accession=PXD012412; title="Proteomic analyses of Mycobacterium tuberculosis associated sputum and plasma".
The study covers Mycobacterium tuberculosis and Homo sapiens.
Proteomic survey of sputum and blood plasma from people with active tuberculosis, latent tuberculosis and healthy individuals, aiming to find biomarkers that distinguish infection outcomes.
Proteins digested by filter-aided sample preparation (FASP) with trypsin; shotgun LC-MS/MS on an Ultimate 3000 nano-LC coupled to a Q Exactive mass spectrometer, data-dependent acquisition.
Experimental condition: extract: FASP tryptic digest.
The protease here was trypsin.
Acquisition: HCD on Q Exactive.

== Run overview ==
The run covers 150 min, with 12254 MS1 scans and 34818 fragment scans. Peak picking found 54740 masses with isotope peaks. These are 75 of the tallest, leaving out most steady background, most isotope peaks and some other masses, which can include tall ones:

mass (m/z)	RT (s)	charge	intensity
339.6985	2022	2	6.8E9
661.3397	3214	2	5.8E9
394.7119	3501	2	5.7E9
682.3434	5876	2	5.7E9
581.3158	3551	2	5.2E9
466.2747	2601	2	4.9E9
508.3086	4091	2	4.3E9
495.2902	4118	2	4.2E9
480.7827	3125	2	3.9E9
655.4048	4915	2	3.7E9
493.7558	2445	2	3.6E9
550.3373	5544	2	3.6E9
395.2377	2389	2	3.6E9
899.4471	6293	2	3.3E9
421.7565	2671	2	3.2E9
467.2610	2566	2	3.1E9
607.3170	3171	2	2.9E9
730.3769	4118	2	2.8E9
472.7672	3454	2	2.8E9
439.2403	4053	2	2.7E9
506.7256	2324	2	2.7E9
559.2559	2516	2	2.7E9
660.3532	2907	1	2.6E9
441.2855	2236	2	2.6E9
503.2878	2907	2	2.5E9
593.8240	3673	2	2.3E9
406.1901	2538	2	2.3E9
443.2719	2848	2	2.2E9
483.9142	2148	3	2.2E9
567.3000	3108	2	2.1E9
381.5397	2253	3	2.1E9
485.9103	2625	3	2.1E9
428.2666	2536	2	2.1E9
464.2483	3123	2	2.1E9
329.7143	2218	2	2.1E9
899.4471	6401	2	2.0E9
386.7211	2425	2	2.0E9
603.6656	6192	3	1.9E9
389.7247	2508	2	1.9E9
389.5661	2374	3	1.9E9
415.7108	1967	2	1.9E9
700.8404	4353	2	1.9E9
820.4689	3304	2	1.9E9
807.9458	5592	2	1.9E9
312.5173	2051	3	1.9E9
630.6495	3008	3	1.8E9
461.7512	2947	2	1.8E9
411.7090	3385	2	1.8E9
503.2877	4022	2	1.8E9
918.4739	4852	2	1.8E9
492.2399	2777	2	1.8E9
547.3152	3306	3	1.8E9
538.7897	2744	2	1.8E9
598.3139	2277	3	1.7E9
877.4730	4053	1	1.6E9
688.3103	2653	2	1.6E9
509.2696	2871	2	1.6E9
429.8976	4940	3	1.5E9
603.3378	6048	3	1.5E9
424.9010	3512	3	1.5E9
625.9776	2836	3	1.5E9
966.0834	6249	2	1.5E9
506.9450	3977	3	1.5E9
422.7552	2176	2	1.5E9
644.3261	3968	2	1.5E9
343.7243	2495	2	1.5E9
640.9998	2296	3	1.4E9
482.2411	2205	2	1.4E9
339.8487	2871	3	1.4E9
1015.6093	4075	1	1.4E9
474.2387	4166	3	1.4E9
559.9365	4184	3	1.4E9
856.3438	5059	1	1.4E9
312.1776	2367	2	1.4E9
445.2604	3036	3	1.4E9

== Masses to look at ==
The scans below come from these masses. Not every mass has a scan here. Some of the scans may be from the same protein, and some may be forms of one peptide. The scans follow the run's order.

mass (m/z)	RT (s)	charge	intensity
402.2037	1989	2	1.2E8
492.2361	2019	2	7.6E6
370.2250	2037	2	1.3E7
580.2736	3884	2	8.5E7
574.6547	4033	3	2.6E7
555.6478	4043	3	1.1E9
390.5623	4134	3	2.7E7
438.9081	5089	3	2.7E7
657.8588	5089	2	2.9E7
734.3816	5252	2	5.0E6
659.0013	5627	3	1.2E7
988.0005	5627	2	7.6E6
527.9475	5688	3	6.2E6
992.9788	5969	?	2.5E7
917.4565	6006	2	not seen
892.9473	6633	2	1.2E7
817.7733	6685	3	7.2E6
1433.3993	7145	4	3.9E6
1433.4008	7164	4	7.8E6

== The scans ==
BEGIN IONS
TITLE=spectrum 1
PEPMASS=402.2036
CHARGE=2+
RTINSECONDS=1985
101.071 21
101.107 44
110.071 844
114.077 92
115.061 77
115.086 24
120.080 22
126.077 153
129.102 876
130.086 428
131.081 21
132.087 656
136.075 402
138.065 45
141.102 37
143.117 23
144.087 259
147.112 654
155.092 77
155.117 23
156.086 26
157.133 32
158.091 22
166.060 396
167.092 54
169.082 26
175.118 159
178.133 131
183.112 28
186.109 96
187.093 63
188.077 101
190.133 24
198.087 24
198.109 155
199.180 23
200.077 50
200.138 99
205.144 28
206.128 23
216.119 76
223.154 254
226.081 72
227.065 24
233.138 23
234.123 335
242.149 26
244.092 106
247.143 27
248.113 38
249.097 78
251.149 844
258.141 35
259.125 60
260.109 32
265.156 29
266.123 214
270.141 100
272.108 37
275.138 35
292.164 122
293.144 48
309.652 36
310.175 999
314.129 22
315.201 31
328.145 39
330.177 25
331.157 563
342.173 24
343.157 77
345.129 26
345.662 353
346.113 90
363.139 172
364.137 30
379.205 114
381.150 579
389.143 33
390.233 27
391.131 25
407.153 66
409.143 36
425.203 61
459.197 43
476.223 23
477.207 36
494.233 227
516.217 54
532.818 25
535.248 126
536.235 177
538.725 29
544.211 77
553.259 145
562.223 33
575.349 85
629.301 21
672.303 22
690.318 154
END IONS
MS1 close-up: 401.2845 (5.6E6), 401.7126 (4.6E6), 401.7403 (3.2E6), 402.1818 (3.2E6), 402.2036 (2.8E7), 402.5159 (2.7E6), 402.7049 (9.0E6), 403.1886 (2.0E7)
Match: GALHN[+0.9840]YK
Match confidence: 95%
Close rivals: none found
From: Complement C5 (C5, P01031)
Interpreted peaks: 147.112 y1 +K, 310.175 y2 +Y, 425.203 y3 +N[+0.9840], 242.149 b3 +GAL, 379.205 b4 +H, 494.233 b5 +N[+0.9840], 129.102 y1-H2O, 130.086 y1-NH3, 292.164 y2-H2O, 476.223 b5-H2O, 477.207 b5-NH3, 101.071 a2, 101.107 immonium K, 110.071 immonium H, 136.075 immonium Y

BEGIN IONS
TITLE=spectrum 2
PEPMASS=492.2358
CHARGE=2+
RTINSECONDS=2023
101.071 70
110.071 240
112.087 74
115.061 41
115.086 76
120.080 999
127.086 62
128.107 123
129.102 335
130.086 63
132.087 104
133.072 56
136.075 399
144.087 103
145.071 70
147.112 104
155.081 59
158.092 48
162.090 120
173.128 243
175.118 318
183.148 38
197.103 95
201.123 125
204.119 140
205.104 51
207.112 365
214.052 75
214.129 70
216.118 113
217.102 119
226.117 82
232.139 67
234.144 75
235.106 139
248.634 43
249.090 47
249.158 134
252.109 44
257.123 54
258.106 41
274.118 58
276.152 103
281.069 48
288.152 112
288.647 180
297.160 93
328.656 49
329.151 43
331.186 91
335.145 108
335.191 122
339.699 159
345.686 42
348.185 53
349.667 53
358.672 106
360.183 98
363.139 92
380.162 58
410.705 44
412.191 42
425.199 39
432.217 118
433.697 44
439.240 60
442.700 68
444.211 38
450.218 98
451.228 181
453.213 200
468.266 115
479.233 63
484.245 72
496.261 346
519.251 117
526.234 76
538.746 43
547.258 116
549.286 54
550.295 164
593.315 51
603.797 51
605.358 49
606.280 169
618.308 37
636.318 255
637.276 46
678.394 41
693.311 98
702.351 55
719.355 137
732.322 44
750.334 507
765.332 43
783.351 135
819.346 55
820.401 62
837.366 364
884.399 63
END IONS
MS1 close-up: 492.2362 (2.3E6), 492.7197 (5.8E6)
Match: VTM[+15.9949]SVDTSK
Match confidence: 99%
Close rivals: none found
From: Immunoglobulin heavy variable 4-28 (IGHV4-28, A0A0C4DH34)
Interpreted peaks: 147.112 y1 +K, 234.144 y2 +S, 335.191 y3 +T, 450.218 y4 +D, 549.286 y5 +V, 636.318 y6 +S, 783.351 y7 +M[+15.9949], 884.399 y8 +T, 442.700 y8 2+, 201.123 b2 +VT, 750.334 b7, 837.366 b8 +S, 129.102 y1-H2O, 130.086 y1-NH3, 217.102 y4-NH3 2+, 618.308 y6-H2O, 719.355 y7-CH4SO, 820.401 y8-CH4SO, 410.705 y8-CH4SO 2+, 433.697 y8-H2O 2+, 732.322 b7-H2O, 819.346 b8-H2O, 173.128 a2
Another precursor seems to contribute: FSGSSSGAER, 2+, precursor 492.72. Ions: 175.118 y1, 235.106 b2, 432.217 y4, 519.251 y5, 606.280 y6, 693.311 y7

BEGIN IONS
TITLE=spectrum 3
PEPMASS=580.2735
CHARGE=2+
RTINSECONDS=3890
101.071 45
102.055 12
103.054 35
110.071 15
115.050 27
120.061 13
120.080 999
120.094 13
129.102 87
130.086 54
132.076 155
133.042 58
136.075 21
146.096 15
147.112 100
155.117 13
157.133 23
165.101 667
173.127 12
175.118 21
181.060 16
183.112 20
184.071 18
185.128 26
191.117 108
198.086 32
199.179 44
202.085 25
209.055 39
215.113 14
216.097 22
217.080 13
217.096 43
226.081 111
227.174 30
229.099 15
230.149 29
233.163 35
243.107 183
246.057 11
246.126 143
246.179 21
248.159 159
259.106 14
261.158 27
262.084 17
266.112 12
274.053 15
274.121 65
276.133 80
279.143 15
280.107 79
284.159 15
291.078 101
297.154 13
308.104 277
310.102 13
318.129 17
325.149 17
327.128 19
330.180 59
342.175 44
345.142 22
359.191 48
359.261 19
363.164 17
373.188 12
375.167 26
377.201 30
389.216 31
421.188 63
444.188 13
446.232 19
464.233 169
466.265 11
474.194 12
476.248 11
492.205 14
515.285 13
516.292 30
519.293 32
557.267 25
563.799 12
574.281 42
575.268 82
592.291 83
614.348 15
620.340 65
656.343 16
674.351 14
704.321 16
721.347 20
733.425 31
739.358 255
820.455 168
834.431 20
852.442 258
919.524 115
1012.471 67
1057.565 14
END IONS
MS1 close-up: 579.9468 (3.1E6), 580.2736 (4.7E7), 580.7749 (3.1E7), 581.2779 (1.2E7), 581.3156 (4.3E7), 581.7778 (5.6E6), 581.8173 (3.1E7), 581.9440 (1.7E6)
Match: FC[+57.0215]LFQSETK
Match confidence: 99%
Close rivals: none found
From: Lactotransferrin (LTF, P02788)
Interpreted peaks: 147.112 y1 +K, 248.159 y2 +T, 377.201 y3 +E, 464.233 y4 +S, 592.291 y5 +Q, 739.358 y6 +F, 852.442 y7 +L, 1012.471 y8 +C[+57.0215], 308.104 b2 +FC[+57.0215], 421.188 b3 +L, 129.102 y1-H2O, 130.086 y1-NH3, 230.149 y2-H2O, 359.191 y3-H2O, 574.281 y5-H2O, 575.268 y5-NH3, 721.347 y6-H2O, 834.431 y7-H2O, 280.107 a2, 198.086 QS-H2O internal, 216.097 QS internal, 217.080 SE internal, 233.163 LF-CO internal, 246.126 C[+57.0215]L-CO internal, 261.158 LF internal, 274.121 C[+57.0215]L internal, 276.133 FQ internal, 318.129 SET internal, 327.128 QSE-H2O internal, 345.142 QSE internal, 363.164 FQS internal, 389.216 LFQ internal, 476.248 LFQS internal, 492.205 FQSE internal, 101.071 immonium Q, 102.055 immonium E, 120.080 immonium F, 133.042 immonium C(cam)

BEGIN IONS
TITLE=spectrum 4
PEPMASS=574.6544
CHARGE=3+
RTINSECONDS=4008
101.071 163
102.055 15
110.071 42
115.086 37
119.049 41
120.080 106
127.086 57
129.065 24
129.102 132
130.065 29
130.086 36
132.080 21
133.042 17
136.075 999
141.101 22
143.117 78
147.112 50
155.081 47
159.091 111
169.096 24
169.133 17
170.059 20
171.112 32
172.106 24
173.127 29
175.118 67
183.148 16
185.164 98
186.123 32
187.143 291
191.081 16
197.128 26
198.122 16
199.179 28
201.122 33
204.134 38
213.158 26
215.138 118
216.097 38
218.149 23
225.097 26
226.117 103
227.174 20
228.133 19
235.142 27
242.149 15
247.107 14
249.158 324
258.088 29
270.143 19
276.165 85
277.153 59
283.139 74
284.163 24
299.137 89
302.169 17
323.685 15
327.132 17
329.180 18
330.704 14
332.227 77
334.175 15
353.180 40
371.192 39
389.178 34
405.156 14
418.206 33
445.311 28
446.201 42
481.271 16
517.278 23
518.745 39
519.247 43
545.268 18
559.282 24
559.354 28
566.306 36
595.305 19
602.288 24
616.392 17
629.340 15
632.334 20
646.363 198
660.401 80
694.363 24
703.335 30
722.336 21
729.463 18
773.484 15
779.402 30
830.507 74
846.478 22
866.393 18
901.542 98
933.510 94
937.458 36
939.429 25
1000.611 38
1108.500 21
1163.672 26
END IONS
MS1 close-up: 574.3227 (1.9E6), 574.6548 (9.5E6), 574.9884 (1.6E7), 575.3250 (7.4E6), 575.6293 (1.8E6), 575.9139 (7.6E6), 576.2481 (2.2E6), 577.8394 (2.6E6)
Match: YLGPQYVAGITNLK[+57.0215]K
Match confidence: 75%
Close rivals: other (25%)
From: Lactotransferrin (LTF, P02788), if the peptide is right
Interpreted peaks: 147.112 y1 +K, 332.227 y2 +K[+57.0215], 445.311 y3 +L, 559.354 y4 +N, 660.401 y5 +T, 330.704 y5 2+, 773.484 y6 +I, 830.507 y7 +G, 901.542 y8 +A, 1000.611 y9 +V, 1163.672 y10 +Y, 646.363 y11 2+ +Q, 277.153 b2 +YL, 334.175 b3 +G, 559.282 b5 +PQ, 129.102 y1-H2O, 130.086 y1-NH3, 249.158 a2, 228.133 VAG internal, 242.149 AGI internal, 283.139 GPQ internal, 329.180 ITN internal, 389.178 PQY internal, 446.201 GPQY internal, 101.071 immonium Q, 136.075 immonium Y

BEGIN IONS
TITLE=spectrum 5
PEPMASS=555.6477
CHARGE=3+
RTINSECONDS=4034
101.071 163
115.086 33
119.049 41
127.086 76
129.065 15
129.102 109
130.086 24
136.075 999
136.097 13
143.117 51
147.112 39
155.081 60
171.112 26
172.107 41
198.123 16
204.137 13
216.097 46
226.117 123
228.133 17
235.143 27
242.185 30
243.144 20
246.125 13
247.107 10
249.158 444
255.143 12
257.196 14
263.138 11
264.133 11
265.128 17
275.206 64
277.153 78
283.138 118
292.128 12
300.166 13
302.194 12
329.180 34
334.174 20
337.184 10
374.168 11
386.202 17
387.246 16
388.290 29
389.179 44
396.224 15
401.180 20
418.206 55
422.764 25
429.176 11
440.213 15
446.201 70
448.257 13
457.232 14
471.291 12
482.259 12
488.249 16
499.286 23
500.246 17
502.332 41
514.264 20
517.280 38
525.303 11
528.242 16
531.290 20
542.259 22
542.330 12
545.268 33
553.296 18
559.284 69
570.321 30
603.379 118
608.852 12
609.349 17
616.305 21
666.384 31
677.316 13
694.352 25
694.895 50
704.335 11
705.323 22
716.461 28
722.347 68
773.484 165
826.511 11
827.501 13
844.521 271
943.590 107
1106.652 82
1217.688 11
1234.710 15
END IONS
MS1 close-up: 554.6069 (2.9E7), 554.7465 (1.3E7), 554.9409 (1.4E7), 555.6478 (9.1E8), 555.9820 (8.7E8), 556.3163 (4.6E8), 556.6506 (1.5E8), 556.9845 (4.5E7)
Match: YLGPQYVAGITNLKK
Match confidence: 99%
Close rivals: none found
From: Lactotransferrin (LTF, P02788)
Interpreted peaks: 147.112 y1 +K, 275.206 y2 +K, 388.290 y3 +L, 502.332 y4 +N, 603.379 y5 +T, 302.194 y5 2+, 716.461 y6 +I, 773.484 y7 +G, 387.246 y7 2+, 844.521 y8 +A, 422.764 y8 2+, 943.590 y9 +V, 1106.652 y10 +Y, 1234.710 y11 +Q, 666.384 y12 2+ +P, 694.895 y13 2+ +G, 277.153 b2 +YL, 334.174 b3 +G, 559.284 b5 +PQ, 722.347 b6 +Y, 129.102 y1-H2O, 130.086 y1-NH3, 257.196 y2-H2O, 826.511 y8-H2O, 827.501 y8-NH3, 1217.688 y11-NH3, 608.852 y11-H2O 2+, 609.349 y11-NH3 2+, 542.259 b5-NH3, 704.335 b6-H2O, 705.323 b6-NH3, 249.158 a2, 531.290 a5, 694.352 a6, 127.086 GP-CO internal, 129.065 AG internal, 143.117 LG-CO internal, 155.081 GP internal, 171.112 LG internal, 198.123 PQ-CO internal, 216.097 TN internal, 226.117 PQ internal, 228.133 NL internal, 235.143 YV-CO internal, 242.185 LK internal, 263.138 YV internal, 264.133 QY-CO internal, 283.138 GPQ internal, 292.128 QY internal, 329.180 ITN internal, 386.202 GITN internal, 389.179 PQY internal, 396.224 LGPQ internal, 446.201 GPQY internal, 488.249 PQYV internal, 616.305 PQYVAG internal, 101.071 immonium Q, 136.075 immonium Y

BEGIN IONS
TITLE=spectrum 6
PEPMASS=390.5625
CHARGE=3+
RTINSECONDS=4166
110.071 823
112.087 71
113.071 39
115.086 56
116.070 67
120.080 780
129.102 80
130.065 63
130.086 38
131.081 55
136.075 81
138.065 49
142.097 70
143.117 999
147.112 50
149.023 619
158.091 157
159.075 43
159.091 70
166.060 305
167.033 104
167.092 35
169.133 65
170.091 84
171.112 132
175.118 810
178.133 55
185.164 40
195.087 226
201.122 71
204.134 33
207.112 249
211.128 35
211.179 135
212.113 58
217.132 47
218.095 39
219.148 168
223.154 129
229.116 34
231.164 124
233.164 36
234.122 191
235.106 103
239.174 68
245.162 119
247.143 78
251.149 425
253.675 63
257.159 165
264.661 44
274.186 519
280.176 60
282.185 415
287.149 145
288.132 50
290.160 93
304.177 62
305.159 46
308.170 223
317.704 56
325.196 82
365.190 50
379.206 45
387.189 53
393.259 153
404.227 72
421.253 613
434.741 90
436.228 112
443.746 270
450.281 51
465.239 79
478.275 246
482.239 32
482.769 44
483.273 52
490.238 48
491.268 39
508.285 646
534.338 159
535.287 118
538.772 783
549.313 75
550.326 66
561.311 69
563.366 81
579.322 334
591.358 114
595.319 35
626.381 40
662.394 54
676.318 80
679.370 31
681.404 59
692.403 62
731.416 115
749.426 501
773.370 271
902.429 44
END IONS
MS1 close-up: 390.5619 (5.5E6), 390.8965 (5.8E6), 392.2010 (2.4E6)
Match: GLIHGIASFVR
Match confidence: 99%
Close rivals: none found
From: Neutrophil elastase (ELANE, P08246)
Interpreted peaks: 175.118 y1 +R, 274.186 y2 +V, 508.285 y4 +SF, 579.322 y5 +A, 692.403 y6 +I, 443.746 y8 2+ +HG, 171.112 b2 +GL, 421.253 b4 +IH, 211.128 b4 2+, 478.275 b5 +G, 591.358 b6 +I, 662.394 b7 +A, 749.426 b8 +S, 158.091 y1-NH3, 257.159 y2-NH3, 404.227 y3-NH3, 561.311 y5-H2O, 434.741 y8-H2O 2+, 731.416 b8-H2O, 143.117 a2, 393.259 a4, 450.281 a5, 563.366 a6, 131.081 AS-CO internal, 159.075 AS internal, 167.092 HG-CO internal, 195.087 HG internal, 207.112 SF-CO internal, 219.148 FV-CO internal, 223.154 IH-CO internal, 235.106 SF internal, 247.143 FV internal, 251.149 IH internal, 308.170 IHG internal, 379.206 HGIA internal, 110.071 immonium H, 112.087 immonium R-NH3, 120.080 immonium F

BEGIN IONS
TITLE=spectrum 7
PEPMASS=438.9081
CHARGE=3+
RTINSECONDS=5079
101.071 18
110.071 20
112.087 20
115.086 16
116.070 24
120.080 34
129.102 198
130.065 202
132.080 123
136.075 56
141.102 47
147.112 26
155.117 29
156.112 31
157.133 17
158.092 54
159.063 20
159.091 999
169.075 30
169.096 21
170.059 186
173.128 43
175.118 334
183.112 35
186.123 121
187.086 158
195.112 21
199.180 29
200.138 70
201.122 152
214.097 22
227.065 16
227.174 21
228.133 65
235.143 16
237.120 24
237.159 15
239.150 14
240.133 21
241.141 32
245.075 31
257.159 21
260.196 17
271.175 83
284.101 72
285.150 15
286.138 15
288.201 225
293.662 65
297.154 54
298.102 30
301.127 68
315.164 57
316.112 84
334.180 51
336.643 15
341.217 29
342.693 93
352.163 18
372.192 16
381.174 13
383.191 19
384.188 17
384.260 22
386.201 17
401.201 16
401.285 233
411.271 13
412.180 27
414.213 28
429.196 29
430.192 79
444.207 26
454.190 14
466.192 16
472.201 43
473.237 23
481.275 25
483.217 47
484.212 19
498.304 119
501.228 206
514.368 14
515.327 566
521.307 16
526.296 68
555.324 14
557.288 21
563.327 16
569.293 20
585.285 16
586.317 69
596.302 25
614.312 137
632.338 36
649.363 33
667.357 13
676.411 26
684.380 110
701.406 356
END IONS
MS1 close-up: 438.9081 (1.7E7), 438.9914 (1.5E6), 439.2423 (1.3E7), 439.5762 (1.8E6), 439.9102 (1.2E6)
Match: GKEDAIWNLLR
Match confidence: 99%
Close rivals: none found
From: Lactotransferrin (LTF, P02788)
Interpreted peaks: 175.118 y1 +R, 288.201 y2 +L, 401.285 y3 +L, 515.327 y4 +N, 701.406 y5 +W, 186.123 b2 +GK, 315.164 b3 +E, 430.192 b4 +D, 501.228 b5 +A, 614.312 b6 +I, 158.092 y1-NH3, 271.175 y2-NH3, 384.260 y3-NH3, 498.304 y4-NH3, 684.380 y5-NH3, 342.693 y5-NH3 2+, 169.096 b2-NH3, 297.154 b3-H2O, 412.180 b4-H2O, 483.217 b5-H2O, 596.302 b6-H2O, 473.237 a5, 586.317 a6, 199.180 LL-CO internal, 200.138 NL-CO internal, 227.065 ED-H2O internal, 227.174 LL internal, 228.133 NL internal, 245.075 ED internal, 298.102 EDA-H2O internal, 301.127 WN internal, 316.112 EDA internal, 341.217 NLL internal, 414.213 IWN internal, 429.196 EDAI internal, 444.207 KEDA internal, 112.087 immonium R-NH3, 159.091 immonium W

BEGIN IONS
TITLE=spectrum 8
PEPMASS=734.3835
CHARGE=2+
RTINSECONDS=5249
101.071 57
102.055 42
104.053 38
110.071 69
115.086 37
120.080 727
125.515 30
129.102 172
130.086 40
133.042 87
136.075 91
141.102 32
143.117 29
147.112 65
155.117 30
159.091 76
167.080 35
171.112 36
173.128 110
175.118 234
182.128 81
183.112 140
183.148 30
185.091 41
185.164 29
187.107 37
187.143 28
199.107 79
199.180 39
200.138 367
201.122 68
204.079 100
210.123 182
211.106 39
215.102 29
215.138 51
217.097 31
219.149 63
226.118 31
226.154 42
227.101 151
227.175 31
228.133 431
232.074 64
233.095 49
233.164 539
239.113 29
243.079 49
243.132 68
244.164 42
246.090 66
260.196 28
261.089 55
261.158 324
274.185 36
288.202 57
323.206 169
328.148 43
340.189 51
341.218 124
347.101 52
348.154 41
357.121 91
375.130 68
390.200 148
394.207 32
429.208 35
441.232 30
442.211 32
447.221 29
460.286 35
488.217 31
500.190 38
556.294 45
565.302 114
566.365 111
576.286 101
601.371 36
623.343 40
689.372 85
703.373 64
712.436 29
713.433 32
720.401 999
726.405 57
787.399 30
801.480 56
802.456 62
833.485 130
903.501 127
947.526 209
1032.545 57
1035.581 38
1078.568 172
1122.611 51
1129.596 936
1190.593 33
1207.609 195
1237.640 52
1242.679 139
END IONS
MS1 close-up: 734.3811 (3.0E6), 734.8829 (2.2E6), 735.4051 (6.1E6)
Match: FLEMNIPYSVVR
Match confidence: 99%
Close rivals: none found
From: Complement C5 (C5, P01031)
Interpreted peaks: 175.118 y1 +R, 274.185 y2 +V, 460.286 y4 +SV, 623.343 y5 +Y, 720.401 y6 +P, 833.485 y7 +I, 947.526 y8 +N, 1078.568 y9 +M, 1207.609 y10 +E, 261.158 b2 +FL, 390.200 b3 +E, 703.373 y6-NH3, 1190.593 y10-NH3, 233.164 a2, 348.154 PYS internal, 357.121 EMN-H2O internal, 375.130 EMN internal, 447.221 PYSV internal, 488.217 LEMN internal, 102.055 immonium E, 104.053 immonium M, 120.080 immonium F, 136.075 immonium Y

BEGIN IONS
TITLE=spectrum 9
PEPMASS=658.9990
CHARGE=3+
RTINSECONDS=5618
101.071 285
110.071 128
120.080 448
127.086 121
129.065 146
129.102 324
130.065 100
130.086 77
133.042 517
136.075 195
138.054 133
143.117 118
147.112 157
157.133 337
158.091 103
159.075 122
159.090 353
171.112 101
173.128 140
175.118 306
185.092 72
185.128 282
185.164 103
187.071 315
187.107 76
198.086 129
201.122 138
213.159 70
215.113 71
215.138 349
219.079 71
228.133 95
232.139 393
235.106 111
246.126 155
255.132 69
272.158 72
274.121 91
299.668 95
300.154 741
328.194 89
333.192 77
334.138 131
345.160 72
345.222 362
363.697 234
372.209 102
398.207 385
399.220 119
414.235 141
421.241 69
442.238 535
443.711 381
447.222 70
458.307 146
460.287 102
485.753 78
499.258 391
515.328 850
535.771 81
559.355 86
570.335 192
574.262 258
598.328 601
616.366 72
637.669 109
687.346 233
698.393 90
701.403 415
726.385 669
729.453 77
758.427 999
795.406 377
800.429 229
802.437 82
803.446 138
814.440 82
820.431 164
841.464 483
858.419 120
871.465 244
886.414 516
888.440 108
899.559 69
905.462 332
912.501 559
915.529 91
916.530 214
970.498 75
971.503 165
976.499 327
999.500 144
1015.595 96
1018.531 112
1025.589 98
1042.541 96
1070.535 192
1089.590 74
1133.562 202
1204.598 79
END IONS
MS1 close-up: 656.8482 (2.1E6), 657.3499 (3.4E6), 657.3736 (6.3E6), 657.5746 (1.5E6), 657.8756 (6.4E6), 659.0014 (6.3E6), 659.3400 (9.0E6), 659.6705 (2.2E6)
Match: RLGN[+0.9840]GVQC[+57.0215]LAM[+15.9949]GWGLLGR
Match confidence: 90%
Close rivals: none found
From: Neutrophil elastase (ELANE, P08246)
Interpreted peaks: 175.118 y1 +R, 232.139 y2 +G, 345.222 y3 +L, 458.307 y4 +L, 515.328 y5 +G, 701.403 y6 +W, 758.427 y7 +G, 905.462 y8 +M[+15.9949], 976.499 y9 +A, 1089.590 y10 +L, 442.238 b4, 499.258 b5 +G, 598.328 b6 +V, 299.668 b6 2+, 726.385 b7 +Q, 363.697 b7 2+, 886.414 b8 +C[+57.0215], 443.711 b8 2+, 999.500 b9 +L, 1070.535 b10 +A, 535.771 b10 2+, 158.091 y1-NH3, 215.113 y2-NH3, 328.194 y3-NH3, 841.464 y8-CH4SO, 888.440 y8-NH3, 912.501 y9-CH4SO, 1025.589 y10-CH4SO, 127.086 b2-NH3 2+, 570.335 a6, 698.393 a7, 858.419 a8, 971.503 a9, 1042.541 a10, 637.669 prec-CH4SO 3+, 143.117 LG-CO internal, 157.133 LA-CO internal, 171.112 LG internal, 185.128 LA internal, 219.079 AM[+15.9949] internal, 228.133 VQ internal, 246.126 C[+57.0215]L-CO internal, 274.121 C[+57.0215]L internal, 345.160 C[+57.0215]LA internal, 101.071 immonium Q, 133.042 immonium C(cam), 159.090 immonium W

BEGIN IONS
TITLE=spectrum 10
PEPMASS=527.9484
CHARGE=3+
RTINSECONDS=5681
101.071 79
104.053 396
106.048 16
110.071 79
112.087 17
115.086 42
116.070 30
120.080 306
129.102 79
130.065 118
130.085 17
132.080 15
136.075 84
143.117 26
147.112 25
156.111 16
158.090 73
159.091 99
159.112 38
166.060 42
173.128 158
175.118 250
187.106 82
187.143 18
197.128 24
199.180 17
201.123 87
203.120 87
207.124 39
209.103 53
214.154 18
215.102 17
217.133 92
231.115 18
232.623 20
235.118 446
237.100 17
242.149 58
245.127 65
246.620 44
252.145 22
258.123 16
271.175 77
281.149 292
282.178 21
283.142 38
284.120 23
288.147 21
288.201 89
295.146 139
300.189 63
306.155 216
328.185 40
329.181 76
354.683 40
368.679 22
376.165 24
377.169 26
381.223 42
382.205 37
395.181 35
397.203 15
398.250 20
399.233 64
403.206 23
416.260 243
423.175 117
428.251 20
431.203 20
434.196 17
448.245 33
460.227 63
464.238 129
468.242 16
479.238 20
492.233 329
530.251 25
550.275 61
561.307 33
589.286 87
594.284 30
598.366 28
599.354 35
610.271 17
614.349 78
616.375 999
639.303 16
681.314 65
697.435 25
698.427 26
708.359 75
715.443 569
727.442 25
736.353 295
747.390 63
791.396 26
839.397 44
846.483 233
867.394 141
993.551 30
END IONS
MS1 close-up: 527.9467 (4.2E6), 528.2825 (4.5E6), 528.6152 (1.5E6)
Match: PHAWPFMVSLQLR
Match confidence: 99%
Close rivals: none found
From: Neutrophil elastase (ELANE, P08246)
Interpreted peaks: 175.118 y1 +R, 288.201 y2 +L, 416.260 y3 +Q, 616.375 y5 +SL, 715.443 y6 +V, 846.483 y7 +M, 993.551 y8 +F, 235.118 b2 +PH, 306.155 b3 +A, 492.233 b4 +W, 246.620 b4 2+, 589.286 b5 +P, 295.146 b5 2+, 736.353 b6 +F, 368.679 b6 2+, 867.394 b7 +M, 434.196 b7 2+, 158.090 y1-NH3, 271.175 y2-NH3, 398.250 y3-H2O, 399.233 y3-NH3, 598.366 y5-H2O, 599.354 y5-NH3, 697.435 y6-H2O, 288.147 b3-H2O, 639.303 b11-NH3 2+, 207.124 a2, 464.238 a4, 708.359 a6, 839.397 a7, 159.112 VS-CO internal, 173.128 SL-CO internal, 187.106 VS internal, 201.123 SL internal, 203.120 MV-CO internal, 209.103 HA internal, 214.154 LQ-CO internal, 217.133 PF-CO internal, 231.115 MV internal, 242.149 LQ internal, 245.127 PF internal, 258.123 AW internal, 282.178 VSL-H2O internal, 300.189 VSL internal, 329.181 SLQ internal, 376.165 PFM internal, 395.181 HAW internal, 428.251 VSLQ internal, 431.203 WPF internal, 101.071 immonium Q, 104.053 immonium M, 110.071 immonium H, 112.087 immonium R-NH3, 120.080 immonium F, 159.091 immonium W

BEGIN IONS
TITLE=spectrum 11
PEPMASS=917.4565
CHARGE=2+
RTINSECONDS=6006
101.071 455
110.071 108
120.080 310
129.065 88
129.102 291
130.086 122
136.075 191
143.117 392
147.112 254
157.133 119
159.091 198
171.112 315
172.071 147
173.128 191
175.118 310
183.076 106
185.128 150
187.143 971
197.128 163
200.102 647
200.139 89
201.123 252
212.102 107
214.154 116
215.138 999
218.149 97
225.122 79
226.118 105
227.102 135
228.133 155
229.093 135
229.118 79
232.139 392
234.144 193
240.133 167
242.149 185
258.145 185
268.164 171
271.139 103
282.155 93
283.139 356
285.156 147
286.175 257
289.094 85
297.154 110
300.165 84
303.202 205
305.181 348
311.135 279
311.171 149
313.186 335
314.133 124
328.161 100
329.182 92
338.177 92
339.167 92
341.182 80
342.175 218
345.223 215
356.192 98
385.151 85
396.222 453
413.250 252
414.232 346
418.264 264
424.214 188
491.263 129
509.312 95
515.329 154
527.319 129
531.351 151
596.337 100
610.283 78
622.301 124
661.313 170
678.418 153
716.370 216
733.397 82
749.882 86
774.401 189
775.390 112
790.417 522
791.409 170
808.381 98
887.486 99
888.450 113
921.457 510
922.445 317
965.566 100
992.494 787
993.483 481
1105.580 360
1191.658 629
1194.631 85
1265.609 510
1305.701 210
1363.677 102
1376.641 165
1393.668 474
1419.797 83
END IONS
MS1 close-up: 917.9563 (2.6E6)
Compared with scan 9, this peptide measures about 141.08 Da lighter. Recurring here: scan 9's y1, y2, y3 and y5.
Match: LGNGVQC[+57.0215]LAMGW[+31.9898]GLLGR
Match confidence: 90%
Close rivals: none found
From: Neutrophil elastase (ELANE, P08246)
Interpreted peaks: 175.118 y1 +R, 232.139 y2 +G, 345.223 y3 +L, 515.329 y5 +GL, 733.397 y6 +W[+31.9898], 790.417 y7 +G, 921.457 y8 +M, 992.494 y9 +A, 1105.580 y10 +L, 1265.609 y11 +C[+57.0215], 1393.668 y12 +Q, 171.112 b2 +LG, 285.156 b3 +N, 342.175 b4 +G, 716.370 y6-NH3, 1376.641 y12-NH3, 424.214 b5-NH3, 143.117 a2, 229.093 GNG internal, 271.139 NGV internal, 328.161 GNGV internal, 101.071 immonium Q, 159.091 immonium W

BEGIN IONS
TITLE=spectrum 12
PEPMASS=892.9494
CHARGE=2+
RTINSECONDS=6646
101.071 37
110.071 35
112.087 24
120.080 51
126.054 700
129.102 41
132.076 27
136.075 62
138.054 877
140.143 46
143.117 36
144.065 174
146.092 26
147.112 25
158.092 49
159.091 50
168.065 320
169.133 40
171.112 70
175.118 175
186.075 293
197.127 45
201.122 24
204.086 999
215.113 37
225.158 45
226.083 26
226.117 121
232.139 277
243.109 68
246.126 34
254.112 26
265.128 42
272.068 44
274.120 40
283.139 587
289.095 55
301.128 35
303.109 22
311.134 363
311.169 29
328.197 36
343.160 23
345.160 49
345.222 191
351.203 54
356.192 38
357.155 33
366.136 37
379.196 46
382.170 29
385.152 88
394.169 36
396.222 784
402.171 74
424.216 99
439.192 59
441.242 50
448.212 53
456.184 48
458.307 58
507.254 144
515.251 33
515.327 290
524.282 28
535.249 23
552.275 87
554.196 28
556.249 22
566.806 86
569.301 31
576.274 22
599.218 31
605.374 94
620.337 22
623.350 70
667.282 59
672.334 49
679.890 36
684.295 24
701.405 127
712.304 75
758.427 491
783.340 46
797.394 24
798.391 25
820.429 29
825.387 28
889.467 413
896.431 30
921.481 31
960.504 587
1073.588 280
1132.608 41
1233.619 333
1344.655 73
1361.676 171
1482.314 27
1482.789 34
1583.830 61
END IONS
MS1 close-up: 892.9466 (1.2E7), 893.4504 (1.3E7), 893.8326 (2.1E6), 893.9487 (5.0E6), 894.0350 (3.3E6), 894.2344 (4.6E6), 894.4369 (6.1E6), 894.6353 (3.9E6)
Compared with scan 11, the neutral mass is about 49.01 Da lighter. Shared peaks include scan 11's b2, y1, y2, y3 and y5.
Match: LGN[-17.0265]GVQC[+57.0215]LAMGWGLLGR
Match confidence: 70%
Close rivals: other (30%)
From: Neutrophil elastase (ELANE, P08246), if the peptide is right
Interpreted peaks: 175.118 y1 +R, 232.139 y2 +G, 345.222 y3 +L, 458.307 y4 +L, 515.327 y5 +G, 701.405 y6 +W, 758.427 y7 +G, 889.467 y8 +M, 960.504 y9 +A, 1073.588 y10 +L, 1233.619 y11 +C[+57.0215], 1361.676 y12 +Q, 171.112 b2 +LG, 424.216 b5 +N[-17.0265]GV, 552.275 b6 +Q, 712.304 b7 +C[+57.0215], 825.387 b8 +L, 896.431 b9 +A, 158.092 y1-NH3, 215.113 y2-NH3, 328.197 y3-NH3, 1344.655 y12-NH3, 535.249 b6-NH3, 143.117 a2, 396.222 a5, 524.282 a6, 797.394 a8, 254.112 N[-17.0265]GV internal, 301.128 GWG internal, 311.134 GN[-17.0265]GV internal, 345.160 C[+57.0215]LA internal, 382.170 N[-17.0265]GVQ internal, 101.071 immonium Q, 112.087 immonium R-NH3, 159.091 immonium W

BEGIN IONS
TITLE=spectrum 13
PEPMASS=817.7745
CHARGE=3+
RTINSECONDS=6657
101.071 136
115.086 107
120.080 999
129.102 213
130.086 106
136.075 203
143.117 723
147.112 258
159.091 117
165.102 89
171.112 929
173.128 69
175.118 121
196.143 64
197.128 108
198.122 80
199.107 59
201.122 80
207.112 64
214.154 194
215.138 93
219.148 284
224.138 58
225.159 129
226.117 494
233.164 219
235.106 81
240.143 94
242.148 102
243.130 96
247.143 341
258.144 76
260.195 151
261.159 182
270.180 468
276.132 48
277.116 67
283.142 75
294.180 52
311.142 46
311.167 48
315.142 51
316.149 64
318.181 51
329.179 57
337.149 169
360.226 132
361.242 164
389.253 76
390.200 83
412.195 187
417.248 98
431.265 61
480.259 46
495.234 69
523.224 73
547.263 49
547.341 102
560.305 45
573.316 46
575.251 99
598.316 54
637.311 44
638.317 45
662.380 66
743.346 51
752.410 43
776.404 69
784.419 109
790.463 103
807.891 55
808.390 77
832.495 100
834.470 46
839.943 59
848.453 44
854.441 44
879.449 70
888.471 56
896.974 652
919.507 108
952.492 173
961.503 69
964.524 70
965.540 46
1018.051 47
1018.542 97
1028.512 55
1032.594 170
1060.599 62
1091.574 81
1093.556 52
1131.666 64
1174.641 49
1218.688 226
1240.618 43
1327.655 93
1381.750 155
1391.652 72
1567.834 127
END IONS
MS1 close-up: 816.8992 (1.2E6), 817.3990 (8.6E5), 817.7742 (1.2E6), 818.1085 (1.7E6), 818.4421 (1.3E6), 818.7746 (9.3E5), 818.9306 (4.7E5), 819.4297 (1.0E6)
Match: AVVFLEPQWYSVLEKDSVTLK
Match confidence: 99%
Close rivals: none found
From: Low affinity immunoglobulin gamma Fc region receptor III-B (FCGR3B, O75015)
Interpreted peaks: 147.112 y1 +K, 260.195 y2 +L, 361.242 y3 +T, 547.341 y5 +SV, 790.463 y7 +KD, 919.507 y8 +E, 1032.594 y9 +L, 1131.666 y10 +V, 1218.688 y11 +S, 1381.750 y12 +Y, 1567.834 y13 +W, 784.419 y13 2+, 848.453 y14 2+ +Q, 896.974 y15 2+ +P, 961.503 y16 2+ +E, 1091.574 y18 2+ +FL, 171.112 b2 +AV, 270.180 b3 +V, 417.248 b4 +F, 129.102 y1-H2O, 130.086 y1-NH3, 839.943 y14-NH3 2+, 888.471 y15-NH3 2+, 952.492 y16-H2O 2+, 143.117 a2, 389.253 a4, 173.128 VT-CO internal, 197.128 TL-H2O internal, 198.122 PQ-CO internal, 201.122 VT internal, 215.138 TL internal, 219.148 VF-CO internal, 226.117 PQ internal, 233.164 FL-CO internal, 247.143 VF internal, 258.144 EK internal, 261.159 FL internal, 315.142 QW internal, 360.226 VFL internal, 390.200 FLE internal, 412.195 PQW internal, 101.071 immonium Q, 120.080 immonium F, 136.075 immonium Y, 159.091 immonium W

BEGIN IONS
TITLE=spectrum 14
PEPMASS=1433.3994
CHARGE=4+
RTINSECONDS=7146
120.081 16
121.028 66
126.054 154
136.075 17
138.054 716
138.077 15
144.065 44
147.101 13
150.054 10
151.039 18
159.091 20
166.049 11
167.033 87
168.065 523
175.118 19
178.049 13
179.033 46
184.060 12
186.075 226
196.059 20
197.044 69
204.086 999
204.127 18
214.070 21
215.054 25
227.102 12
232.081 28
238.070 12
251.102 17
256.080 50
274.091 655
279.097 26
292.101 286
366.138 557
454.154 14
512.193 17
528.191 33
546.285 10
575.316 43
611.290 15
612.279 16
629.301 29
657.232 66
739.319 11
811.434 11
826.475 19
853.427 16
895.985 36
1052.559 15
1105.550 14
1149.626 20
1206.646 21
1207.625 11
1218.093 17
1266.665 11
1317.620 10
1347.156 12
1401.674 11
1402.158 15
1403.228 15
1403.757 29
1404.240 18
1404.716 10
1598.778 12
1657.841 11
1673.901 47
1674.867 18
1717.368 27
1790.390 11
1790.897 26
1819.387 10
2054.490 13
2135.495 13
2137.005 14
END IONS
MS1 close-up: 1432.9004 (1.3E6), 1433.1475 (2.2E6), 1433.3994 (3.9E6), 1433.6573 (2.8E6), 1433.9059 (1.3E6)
Match: unassigned

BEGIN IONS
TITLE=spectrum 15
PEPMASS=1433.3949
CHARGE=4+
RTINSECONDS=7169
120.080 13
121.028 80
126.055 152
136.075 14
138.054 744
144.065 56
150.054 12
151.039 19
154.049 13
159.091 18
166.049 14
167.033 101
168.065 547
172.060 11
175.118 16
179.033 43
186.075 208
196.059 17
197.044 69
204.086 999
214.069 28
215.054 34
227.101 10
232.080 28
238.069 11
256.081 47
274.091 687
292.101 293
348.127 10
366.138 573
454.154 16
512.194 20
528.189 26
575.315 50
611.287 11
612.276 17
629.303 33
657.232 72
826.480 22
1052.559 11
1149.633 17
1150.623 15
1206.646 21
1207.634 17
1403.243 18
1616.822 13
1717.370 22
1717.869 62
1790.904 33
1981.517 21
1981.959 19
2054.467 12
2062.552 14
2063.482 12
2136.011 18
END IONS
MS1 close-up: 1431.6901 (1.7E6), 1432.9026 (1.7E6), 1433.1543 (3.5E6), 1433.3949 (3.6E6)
Match: not identified

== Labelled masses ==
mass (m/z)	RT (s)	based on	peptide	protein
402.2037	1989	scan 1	GALHN[+0.9840]YK	C5
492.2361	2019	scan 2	VTM[+15.9949]SVDTSK	IGHV4-28
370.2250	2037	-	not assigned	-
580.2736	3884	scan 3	FC[+57.0215]LFQSETK	LTF
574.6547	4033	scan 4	YLGPQYVAGITNLK[+57.0215]K (uncertain)	LTF, if the peptide is right
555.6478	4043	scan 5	YLGPQYVAGITNLKK	LTF
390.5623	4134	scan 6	GLIHGIASFVR	ELANE
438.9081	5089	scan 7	GKEDAIWNLLR	LTF
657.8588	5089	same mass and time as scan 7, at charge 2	GKEDAIWNLLR	LTF
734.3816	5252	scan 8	FLEMNIPYSVVR	C5
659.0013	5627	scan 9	RLGN[+0.9840]GVQC[+57.0215]LAM[+15.9949]GWGLLGR	ELANE
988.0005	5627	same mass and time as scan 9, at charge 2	RLGN[+0.9840]GVQC[+57.0215]LAM[+15.9949]GWGLLGR	ELANE
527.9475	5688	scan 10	PHAWPFMVSLQLR	ELANE
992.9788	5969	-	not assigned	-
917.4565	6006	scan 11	LGNGVQC[+57.0215]LAMGW[+31.9898]GLLGR	ELANE
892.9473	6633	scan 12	LGN[-17.0265]GVQC[+57.0215]LAMGWGLLGR (uncertain)	ELANE, if the peptide is right
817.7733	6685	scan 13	AVVFLEPQWYSVLEKDSVTLK	FCGR3B
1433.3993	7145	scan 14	not assigned	-
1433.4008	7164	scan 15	not assigned	-

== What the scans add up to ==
- Scans 1 and 8: 2 peptides of Complement C5 (C5, P01031). These scans cover residues 824-835 and 1321-1327 of its 1676 residues.
- Scans 3, 5 and 7: 3 peptides of Lactotransferrin (LTF, P02788). These scans cover residues 281-291, 650-658 and 681-695 of its 710 residues. Scan 4 may belong here too.
- Scans 6, 9, 10 and 11: 4 peptides of Neutrophil elastase (ELANE, P08246). These scans cover residues 38-50, 144-161 and 210-220 of its 267 residues. Scan 12 may belong here too.